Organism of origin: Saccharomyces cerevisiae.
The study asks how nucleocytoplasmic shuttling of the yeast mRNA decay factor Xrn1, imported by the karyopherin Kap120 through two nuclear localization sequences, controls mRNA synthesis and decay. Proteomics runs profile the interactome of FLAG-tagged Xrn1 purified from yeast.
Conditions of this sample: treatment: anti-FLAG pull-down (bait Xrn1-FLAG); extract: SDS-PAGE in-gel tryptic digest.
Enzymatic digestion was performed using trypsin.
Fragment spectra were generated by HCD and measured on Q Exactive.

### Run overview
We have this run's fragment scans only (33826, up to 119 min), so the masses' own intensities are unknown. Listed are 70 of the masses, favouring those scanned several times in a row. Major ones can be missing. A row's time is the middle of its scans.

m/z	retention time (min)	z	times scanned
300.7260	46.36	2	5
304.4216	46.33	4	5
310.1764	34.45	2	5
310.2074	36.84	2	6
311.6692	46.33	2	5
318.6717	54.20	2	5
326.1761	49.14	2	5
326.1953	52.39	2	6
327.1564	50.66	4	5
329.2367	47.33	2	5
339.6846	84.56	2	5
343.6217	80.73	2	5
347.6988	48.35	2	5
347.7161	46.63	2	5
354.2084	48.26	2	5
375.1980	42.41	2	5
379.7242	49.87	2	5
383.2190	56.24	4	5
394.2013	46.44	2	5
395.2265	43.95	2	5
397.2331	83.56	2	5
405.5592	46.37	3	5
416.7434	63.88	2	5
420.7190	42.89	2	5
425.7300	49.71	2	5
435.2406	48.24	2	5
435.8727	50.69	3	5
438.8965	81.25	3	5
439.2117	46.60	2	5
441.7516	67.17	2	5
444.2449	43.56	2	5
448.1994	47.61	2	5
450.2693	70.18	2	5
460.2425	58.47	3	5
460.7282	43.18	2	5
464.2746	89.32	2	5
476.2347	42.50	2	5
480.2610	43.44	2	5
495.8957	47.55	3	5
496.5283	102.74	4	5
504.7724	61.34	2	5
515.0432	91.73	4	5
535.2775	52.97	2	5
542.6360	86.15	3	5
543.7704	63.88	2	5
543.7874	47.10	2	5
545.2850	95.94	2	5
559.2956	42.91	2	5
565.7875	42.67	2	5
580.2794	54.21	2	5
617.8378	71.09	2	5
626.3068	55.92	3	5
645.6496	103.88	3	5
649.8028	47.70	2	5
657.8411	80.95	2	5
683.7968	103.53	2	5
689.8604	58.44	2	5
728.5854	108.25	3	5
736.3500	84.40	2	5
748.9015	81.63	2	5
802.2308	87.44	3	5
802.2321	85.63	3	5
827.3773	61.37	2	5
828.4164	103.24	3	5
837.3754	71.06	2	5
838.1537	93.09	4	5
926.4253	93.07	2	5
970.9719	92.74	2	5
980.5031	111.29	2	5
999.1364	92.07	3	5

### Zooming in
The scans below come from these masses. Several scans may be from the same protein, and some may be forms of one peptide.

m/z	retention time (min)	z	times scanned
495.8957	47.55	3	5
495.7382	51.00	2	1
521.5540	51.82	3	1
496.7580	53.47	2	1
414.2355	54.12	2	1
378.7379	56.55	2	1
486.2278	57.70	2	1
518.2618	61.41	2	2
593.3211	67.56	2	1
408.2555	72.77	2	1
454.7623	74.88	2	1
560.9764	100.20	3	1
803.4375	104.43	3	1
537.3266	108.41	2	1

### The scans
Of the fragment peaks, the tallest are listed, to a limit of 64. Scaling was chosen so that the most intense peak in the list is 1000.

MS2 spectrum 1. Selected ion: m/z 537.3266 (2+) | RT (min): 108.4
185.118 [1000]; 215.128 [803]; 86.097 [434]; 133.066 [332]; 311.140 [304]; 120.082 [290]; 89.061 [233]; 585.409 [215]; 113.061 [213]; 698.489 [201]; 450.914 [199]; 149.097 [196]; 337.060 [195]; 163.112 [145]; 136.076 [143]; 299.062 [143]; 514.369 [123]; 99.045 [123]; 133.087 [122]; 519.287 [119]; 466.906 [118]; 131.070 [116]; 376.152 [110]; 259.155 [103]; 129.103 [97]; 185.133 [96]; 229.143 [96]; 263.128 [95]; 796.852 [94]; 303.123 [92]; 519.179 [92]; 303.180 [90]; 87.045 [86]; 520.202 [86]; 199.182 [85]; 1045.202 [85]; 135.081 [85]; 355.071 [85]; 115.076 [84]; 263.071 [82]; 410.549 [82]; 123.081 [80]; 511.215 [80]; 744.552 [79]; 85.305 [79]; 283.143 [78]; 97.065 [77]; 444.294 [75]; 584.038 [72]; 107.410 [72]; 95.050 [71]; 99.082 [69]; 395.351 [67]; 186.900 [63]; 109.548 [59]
Proposed peptides:
#1 M(ox)DLLALLLR	0.90
Protein: Protein ECM30 (ECM30, Q06673)
Explained peaks:
86.10  imm L/I
585.41  y5
698.49  y6
514.37  y4
376.15  b3
263.07  b2

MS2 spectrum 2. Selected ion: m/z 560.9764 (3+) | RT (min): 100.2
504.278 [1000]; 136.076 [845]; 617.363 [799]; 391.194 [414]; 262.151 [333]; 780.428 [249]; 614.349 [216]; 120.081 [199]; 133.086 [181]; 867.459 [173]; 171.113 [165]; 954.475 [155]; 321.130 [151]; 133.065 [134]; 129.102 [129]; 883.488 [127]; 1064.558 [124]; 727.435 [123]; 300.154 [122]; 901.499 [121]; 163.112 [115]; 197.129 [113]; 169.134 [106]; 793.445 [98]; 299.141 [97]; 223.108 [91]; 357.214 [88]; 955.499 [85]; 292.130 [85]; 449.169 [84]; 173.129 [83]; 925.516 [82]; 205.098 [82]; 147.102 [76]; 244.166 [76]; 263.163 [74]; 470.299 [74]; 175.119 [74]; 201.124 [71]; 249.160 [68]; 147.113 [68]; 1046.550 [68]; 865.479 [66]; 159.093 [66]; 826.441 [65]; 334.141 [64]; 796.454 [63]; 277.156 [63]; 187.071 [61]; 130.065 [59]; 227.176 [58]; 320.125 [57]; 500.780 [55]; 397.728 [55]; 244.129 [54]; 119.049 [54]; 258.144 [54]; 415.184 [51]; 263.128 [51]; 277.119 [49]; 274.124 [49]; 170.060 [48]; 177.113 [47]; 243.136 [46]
Proposed peptides:
#1 DKIISGLSSYILESR	0.98
Protein: Pescadillo homolog (NOP7, P53261)
Explained peaks:
504.28  y4
136.08  imm Y
617.36  y5
391.19  y3
262.15  y2
780.43  y6
614.35  b6
867.46  y7
171.11  int GL
883.49  b9-H2O
1064.56  b10
727.44  b7
901.50  b9
357.21  b3
173.13  int IS-CO
470.30  b4
175.12  y1
201.12  int IS
249.16  int YI-CO
1046.55  b10-H2O
796.45  b8-H2O
277.16  int YI
227.18  int II
244.13  b2
258.14  int ISG
243.14  int LE

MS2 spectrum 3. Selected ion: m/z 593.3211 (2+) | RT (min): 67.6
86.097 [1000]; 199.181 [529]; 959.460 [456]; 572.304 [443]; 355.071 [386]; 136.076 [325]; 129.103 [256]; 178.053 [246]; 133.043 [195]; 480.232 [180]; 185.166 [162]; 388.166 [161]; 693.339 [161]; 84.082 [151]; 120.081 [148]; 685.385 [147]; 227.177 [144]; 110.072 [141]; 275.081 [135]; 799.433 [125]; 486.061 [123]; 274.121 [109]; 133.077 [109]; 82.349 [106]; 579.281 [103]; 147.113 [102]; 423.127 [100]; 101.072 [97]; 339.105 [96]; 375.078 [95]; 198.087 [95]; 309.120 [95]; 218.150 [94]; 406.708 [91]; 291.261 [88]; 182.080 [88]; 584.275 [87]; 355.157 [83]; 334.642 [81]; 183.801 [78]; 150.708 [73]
Proposed peptides:
#1 IIC(cam)NLPEQAK	0.99
Protein: mRNA transport regulator MTR10 (MTR10, Q99189)
Explained peaks:
86.10  imm L/I
199.18  a2
959.46  y8
572.30  y5
129.10  y1-H2O
133.04  imm C(cam)
480.23  y8^2+
388.17  int IC(cam)N
84.08  imm K-NH3
685.39  y6
227.18  b2
275.08  int C(cam)N
799.43  y7
274.12  int IC(cam)
147.11  y1
101.07  imm Q
218.15  y2

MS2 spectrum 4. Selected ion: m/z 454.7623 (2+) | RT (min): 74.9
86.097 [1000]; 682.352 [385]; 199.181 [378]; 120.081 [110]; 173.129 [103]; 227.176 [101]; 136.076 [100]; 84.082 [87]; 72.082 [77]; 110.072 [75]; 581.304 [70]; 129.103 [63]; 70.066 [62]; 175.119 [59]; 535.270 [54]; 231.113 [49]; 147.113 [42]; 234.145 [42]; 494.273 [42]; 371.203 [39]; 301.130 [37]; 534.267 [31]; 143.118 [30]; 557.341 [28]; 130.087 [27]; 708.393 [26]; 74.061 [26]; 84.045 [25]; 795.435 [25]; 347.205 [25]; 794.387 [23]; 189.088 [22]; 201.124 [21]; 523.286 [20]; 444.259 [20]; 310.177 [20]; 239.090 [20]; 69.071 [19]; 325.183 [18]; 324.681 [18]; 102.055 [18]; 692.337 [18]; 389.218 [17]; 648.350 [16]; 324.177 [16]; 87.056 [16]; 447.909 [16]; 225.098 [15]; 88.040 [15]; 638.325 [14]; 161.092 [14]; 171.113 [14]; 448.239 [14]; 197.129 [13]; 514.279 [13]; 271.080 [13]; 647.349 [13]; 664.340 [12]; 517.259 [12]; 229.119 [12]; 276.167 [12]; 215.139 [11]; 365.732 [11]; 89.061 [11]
Proposed peptides:
#1 LITSFATR	0.99
Protein: Coatomer subunit gamma (SEC21, P32074)
Explained peaks:
86.10  imm L/I
682.35  y6
199.18  a2
120.08  imm F
227.18  b2
581.30  y5
175.12  y1
494.27  y4
74.06  imm T
795.44  y7
347.21  y3
189.09  int TS
389.22  y7-H2O^2+
161.09  int TS-CO
197.13  int IT-H2O
664.34  y6-H2O
276.17  y2
215.14  int IT

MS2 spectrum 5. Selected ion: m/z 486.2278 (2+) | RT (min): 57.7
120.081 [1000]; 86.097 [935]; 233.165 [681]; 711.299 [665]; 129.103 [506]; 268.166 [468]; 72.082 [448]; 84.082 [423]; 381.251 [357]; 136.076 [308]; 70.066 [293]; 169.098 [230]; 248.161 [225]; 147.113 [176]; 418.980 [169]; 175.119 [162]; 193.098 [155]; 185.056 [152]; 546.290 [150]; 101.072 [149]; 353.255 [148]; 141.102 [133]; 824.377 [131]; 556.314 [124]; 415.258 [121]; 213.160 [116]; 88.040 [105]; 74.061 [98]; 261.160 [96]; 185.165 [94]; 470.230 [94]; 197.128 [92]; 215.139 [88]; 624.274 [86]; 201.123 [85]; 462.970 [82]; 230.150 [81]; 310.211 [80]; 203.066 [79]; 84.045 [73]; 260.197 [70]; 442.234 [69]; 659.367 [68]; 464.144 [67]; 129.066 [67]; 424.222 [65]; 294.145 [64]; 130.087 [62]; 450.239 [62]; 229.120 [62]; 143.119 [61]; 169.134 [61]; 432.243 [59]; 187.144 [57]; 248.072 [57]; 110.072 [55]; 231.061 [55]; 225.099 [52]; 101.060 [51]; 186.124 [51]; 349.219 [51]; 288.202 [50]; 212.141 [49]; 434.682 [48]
Proposed peptides:
#1 FLSC(cam)TDTK	0.99
Protein: Pre-rRNA-processing protein IPI3 (IPI3, P53877)
Explained peaks:
120.08  imm F
86.10  imm L/I
233.17  a2
711.30  y6
129.10  y1-H2O
84.08  imm K-NH3
248.16  y2
147.11  y1
824.38  y7
88.04  imm D
74.06  imm T
261.16  b2
230.15  y2-H2O
464.14  int SC(cam)TD
130.09  y1-NH3

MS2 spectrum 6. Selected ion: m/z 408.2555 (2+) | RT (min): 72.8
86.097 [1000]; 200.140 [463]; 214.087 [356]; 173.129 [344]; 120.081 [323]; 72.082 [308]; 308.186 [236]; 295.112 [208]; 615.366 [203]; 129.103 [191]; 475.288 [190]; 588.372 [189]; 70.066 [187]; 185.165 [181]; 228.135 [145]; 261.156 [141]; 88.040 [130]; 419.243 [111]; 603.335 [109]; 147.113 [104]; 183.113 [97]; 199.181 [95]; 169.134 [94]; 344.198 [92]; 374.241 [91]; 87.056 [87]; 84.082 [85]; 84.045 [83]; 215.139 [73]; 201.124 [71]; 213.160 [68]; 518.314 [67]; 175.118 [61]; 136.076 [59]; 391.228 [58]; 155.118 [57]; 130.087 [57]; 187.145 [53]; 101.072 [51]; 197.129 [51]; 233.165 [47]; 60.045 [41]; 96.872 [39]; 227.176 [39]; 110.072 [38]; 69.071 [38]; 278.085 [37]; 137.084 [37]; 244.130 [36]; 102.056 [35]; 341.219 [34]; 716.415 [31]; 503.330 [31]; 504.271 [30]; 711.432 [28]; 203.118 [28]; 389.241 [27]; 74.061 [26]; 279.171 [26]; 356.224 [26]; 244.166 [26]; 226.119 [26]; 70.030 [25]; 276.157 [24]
Proposed peptides:
#1 NLITLNK	0.99
Protein: Elongator complex protein 1 (IKI3, Q06706)
Explained peaks:
86.10  imm L/I
200.14  a2
129.10  y1-H2O
475.29  y4
588.37  y5
228.14  b2
261.16  y2
147.11  y1
374.24  y3
87.06  a1
84.08  imm K-NH3
130.09  y1-NH3
244.13  y2-NH3
341.22  b3
74.06  imm T

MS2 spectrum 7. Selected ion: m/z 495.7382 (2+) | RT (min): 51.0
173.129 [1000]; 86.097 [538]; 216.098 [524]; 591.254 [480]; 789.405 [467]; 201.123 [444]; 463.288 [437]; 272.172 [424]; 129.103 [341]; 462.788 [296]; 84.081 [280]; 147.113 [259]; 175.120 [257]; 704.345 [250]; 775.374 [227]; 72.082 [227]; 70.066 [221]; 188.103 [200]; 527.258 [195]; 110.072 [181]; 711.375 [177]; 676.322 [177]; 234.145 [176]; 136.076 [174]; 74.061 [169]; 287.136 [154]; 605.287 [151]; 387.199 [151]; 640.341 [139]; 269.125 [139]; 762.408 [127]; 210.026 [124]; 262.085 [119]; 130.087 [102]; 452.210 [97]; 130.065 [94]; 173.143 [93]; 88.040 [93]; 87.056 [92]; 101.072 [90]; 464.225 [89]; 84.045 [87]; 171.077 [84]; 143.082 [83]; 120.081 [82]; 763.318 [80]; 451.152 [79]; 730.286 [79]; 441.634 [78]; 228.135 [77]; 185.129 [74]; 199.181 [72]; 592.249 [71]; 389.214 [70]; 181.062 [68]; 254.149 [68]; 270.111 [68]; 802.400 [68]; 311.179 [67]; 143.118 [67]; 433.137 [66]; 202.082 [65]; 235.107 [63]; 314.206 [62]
Proposed peptides:
#1 NTAIGM(ox)PDR	0.99
Protein: Probable ATP-dependent RNA helicase DHR2 (DHR2, P36009)
Explained peaks:
86.10  imm L/I
216.10  b2
591.25  y5
175.12  y1
704.35  y6
775.37  y7
70.07  imm P
188.10  a2
527.26  y5-CH4SO
711.38  y7-CH4SO
74.06  imm T
287.14  b3
387.20  y3
640.34  y6-CH4SO
269.13  b3-H2O
88.04  imm D
87.06  a1
270.11  b3-NH3

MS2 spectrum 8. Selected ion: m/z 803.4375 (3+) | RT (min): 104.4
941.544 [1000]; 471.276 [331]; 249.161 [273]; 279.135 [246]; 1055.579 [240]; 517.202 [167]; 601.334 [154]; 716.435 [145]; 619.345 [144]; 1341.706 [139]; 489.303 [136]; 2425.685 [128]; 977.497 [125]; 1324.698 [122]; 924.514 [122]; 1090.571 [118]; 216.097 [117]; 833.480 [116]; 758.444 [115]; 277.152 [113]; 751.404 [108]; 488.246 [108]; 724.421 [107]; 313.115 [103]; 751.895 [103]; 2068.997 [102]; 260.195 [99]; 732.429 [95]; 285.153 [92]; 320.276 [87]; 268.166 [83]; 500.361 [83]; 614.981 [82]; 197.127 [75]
Proposed peptides:
#1 YLQTIITAYASQNPQNLSAALK	0.90
Protein: Elongator complex protein 1 (IKI3, Q06706)
Explained peaks:
941.54  y9
471.28  y9^2+
249.16  a2
1055.58  y10
601.33  b5-H2O
716.44  y7
619.35  b5
1341.71  y13
489.30  y5
1324.70  y13-NH3
924.51  y9-NH3
216.10  int SQ
833.48  b7
277.15  b2
488.25  b4-H2O
260.20  y2
732.43  b6

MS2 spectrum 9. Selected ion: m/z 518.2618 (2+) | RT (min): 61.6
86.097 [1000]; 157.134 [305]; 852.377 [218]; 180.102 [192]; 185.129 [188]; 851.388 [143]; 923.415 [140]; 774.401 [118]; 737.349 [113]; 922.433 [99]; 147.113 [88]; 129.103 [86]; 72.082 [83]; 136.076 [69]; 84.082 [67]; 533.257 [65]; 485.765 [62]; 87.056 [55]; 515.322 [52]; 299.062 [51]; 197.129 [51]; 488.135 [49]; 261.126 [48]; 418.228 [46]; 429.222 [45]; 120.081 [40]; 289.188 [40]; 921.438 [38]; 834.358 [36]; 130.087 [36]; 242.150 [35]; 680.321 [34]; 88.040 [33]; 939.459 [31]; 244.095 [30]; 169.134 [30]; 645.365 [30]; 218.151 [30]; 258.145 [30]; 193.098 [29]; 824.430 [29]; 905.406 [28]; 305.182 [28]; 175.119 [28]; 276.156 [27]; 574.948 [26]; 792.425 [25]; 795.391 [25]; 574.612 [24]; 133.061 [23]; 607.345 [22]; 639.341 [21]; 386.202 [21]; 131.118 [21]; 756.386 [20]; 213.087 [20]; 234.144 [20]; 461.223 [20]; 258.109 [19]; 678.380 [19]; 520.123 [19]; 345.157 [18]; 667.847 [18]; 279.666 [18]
Proposed peptides:
#1 IANGFDEAAK	0.99
Protein: T-complex protein 1 subunit epsilon (CCT5, P40413)
Explained peaks:
86.10  imm L/I
157.13  a2
185.13  b2
851.39  y8
737.35  y7
922.43  y9
147.11  y1
129.10  y1-H2O
84.08  imm K-NH3
533.26  y5
87.06  imm N
418.23  y4
120.08  imm F
289.19  y3
834.36  y8-NH3
130.09  y1-NH3
680.32  y6
88.04  imm D
218.15  y2
905.41  y9-NH3

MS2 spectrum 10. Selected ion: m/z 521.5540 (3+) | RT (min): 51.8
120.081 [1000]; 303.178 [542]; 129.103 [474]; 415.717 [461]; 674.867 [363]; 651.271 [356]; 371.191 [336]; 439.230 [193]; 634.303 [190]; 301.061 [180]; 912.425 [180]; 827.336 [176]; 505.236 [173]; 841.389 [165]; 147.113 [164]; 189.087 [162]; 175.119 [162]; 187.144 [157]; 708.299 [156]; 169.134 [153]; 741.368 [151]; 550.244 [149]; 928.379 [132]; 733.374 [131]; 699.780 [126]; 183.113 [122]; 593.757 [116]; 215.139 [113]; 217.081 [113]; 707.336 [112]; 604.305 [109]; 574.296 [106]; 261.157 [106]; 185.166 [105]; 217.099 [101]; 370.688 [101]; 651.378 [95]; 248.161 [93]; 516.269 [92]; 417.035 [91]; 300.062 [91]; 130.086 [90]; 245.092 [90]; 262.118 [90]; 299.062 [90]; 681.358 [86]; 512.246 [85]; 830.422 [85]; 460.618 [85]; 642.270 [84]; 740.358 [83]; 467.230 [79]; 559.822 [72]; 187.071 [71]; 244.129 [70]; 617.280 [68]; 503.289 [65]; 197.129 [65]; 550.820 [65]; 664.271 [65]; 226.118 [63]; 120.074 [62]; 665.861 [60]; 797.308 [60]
Proposed peptides:
#1 FNDSGEGDHVSDQR	0.99
Protein: Probable ATP-dependent RNA helicase DHR2 (DHR2, P36009)
Explained peaks:
120.08  imm F
303.18  y2
651.27  y12^2+
371.19  y6^2+
505.24  y4
175.12  y1
708.30  y13^2+
741.37  y6
550.24  y10^2+
699.78  y13-NH3^2+
593.76  y11^2+
604.31  y5
245.09  b2-NH3
262.12  b2
642.27  y12-H2O^2+

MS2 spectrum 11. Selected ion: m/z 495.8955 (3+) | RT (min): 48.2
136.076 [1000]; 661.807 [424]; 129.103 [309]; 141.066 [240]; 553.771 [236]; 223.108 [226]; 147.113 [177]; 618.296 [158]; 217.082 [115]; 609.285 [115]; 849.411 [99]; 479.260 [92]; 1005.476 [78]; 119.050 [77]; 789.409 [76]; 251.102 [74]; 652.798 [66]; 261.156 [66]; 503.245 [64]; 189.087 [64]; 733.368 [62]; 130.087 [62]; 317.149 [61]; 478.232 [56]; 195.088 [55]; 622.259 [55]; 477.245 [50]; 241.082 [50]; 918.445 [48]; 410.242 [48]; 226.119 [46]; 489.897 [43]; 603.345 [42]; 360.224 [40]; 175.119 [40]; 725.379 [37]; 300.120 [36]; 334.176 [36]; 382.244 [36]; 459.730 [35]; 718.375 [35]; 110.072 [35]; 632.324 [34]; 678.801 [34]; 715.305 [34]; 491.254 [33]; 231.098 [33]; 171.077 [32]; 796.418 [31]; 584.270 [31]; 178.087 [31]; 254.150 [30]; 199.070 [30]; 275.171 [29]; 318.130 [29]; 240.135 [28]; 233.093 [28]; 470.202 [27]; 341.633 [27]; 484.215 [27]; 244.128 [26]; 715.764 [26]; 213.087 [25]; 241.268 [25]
Proposed peptides:
#1 YSETSEADKDVNK	0.99
Protein: Pescadillo homolog (NOP7, P53261)
Explained peaks:
136.08  imm Y
661.81  y12^2+
129.10  y1-H2O
553.77  y10^2+
223.11  a2
147.11  y1
618.30  y11^2+
217.08  int SE
609.29  y11-H2O^2+
1005.48  y9
789.41  y7
251.10  b2
652.80  y12-H2O^2+
261.16  y2
503.25  y9^2+
189.09  int TS
130.09  y1-NH3
918.45  y8
489.90  precursor-H2O^3+
603.35  y5
360.22  y3
300.12  int SET-H2O
459.73  y8^2+
718.38  y6
231.10  int ET
171.08  int TS-H2O
199.07  int SE-H2O
318.13  int SET
233.09  b2-H2O
244.13  y2-NH3
213.09  int ET-H2O

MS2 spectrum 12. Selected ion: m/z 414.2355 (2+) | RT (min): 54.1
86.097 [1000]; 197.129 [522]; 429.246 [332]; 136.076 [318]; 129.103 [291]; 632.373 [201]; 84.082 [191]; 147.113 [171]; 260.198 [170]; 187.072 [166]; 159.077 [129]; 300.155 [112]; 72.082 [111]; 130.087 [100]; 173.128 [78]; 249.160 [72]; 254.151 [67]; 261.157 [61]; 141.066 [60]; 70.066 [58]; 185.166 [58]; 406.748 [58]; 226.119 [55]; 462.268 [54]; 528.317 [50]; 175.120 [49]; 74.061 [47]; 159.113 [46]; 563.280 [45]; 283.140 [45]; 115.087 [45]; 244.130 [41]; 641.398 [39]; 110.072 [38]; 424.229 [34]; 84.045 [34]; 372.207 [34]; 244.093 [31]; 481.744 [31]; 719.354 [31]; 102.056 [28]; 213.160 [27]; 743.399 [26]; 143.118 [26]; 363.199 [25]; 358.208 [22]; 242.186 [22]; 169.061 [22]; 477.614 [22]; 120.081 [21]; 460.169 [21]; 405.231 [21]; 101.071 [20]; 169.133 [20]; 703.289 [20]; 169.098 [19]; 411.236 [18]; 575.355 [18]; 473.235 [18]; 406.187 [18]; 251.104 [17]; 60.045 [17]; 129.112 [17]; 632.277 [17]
Proposed peptides:
#1 GELVPANK	0.99
Protein: Pescadillo homolog (NOP7, P53261)
Explained peaks:
86.10  imm L/I
197.13  int VP
429.25  y4
129.10  y1-H2O
84.08  imm K-NH3
147.11  y1
187.07  b2
159.08  a2
300.16  b3
72.08  imm V
130.09  y1-NH3
261.16  y2
70.07  imm P
185.17  int LV-CO
528.32  y5
283.14  int PAN
244.13  y2-NH3
641.40  y6
84.05  imm E-H2O
102.06  imm E
213.16  int LV
169.06  b2-H2O
405.23  precursor-H2O^2+
169.13  int VP-CO
169.10  int PA
411.24  y4-H2O

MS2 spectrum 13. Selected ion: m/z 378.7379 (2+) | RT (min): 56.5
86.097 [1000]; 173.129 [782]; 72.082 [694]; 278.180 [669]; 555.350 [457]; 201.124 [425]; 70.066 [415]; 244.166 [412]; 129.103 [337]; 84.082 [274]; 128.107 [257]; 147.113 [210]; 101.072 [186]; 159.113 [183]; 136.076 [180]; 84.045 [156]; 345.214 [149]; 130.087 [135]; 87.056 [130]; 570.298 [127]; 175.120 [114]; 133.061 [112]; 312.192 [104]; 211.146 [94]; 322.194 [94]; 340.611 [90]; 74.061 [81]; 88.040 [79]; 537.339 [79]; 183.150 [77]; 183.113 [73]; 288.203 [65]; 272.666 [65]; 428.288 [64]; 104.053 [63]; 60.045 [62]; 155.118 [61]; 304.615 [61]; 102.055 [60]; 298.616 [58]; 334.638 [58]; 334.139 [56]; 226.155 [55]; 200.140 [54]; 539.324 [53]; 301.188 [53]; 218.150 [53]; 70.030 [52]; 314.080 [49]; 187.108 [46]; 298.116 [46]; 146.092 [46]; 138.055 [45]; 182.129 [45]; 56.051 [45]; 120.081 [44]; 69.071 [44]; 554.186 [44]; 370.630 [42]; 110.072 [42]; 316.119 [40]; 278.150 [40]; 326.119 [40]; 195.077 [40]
Proposed peptides:
#1 SLPITPK isolated at M+1	0.50
#2 VTPLTPK isolated at M+1	0.10
More than one sequence is compatible with the scan.
Explained peaks (first sequence):
86.10  imm L/I
173.13  a2
278.18  y5^2+
555.35  y5
201.12  b2
70.07  imm P
244.17  y2
129.10  y1-H2O
84.08  imm K-NH3
147.11  y1
345.21  y3
130.09  y1-NH3
312.19  int PIT
211.15  int LP
74.06  imm T
537.34  y5-H2O
183.15  int LP-CO
183.11  b2-H2O
60.05  a1
226.16  y2-H2O

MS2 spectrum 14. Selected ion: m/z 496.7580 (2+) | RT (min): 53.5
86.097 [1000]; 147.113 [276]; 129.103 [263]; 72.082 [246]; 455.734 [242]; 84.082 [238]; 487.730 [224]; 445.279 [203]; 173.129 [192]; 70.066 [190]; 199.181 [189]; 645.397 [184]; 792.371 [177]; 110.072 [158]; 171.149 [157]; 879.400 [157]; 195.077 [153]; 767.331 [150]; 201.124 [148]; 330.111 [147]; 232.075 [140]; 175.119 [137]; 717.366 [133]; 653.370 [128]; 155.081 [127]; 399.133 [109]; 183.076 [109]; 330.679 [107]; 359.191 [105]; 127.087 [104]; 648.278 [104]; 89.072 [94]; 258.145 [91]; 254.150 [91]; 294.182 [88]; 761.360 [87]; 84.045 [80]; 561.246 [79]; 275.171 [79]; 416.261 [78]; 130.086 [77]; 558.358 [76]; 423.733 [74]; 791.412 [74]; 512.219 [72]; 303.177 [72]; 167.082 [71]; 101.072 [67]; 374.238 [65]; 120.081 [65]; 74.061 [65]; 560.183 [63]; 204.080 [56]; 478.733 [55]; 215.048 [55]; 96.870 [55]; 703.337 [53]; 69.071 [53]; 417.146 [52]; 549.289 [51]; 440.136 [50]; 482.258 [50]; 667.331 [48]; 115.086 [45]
Proposed peptides:
#1 EAM(ox)SIAVQK	0.99
Protein: Elongator complex protein 1 (IKI3, Q06706)
Explained peaks:
86.10  imm L/I
147.11  y1
129.10  y1-H2O
72.08  imm V
84.08  imm K-NH3
445.28  y4
645.40  y6
330.11  b3-H2O
183.08  b2-H2O
258.15  y2-NH3
84.05  imm E-H2O
275.17  y2
130.09  y1-NH3
558.36  y5
101.07  imm Q
374.24  y3
417.15  b4-H2O

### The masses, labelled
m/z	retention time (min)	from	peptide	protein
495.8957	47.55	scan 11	YSETSEADKDVNK	NOP7
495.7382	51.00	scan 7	NTAIGM(ox)PDR	DHR2
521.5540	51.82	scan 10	FNDSGEGDHVSDQR	DHR2
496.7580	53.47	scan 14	EAM(ox)SIAVQK	IKI3
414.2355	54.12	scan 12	GELVPANK	NOP7
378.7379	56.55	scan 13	SLPITPK isolated at M+1 (only a guess)	-
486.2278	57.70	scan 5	FLSC(cam)TDTK	IPI3
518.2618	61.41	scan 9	IANGFDEAAK	CCT5
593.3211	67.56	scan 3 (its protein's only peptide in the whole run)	IIC(cam)NLPEQAK	MTR10 (rests on one peptide)
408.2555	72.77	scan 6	NLITLNK	IKI3
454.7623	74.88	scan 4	LITSFATR	SEC21
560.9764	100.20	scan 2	DKIISGLSSYILESR	NOP7
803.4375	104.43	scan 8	YLQTIITAYASQNPQNLSAALK	IKI3
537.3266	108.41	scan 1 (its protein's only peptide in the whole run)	M(ox)DLLALLLR	ECM30 (rests on one peptide)

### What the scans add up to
- Scans 2, 11 and 12: 3 peptides of Pescadillo homolog (NOP7, P53261). These scans cover residues 253-267, 439-446 and 525-537 of its 605 residues.
- Scans 6, 8 and 14: 3 peptides of Elongator complex protein 1 (IKI3, Q06706). These scans cover residues 20-26, 876-897 and 1066-1074 of its 1349 residues.
- Scans 7 and 10: 2 peptides of Probable ATP-dependent RNA helicase DHR2 (DHR2, P36009). These scans cover residues 42-55 and 656-664 of its 735 residues.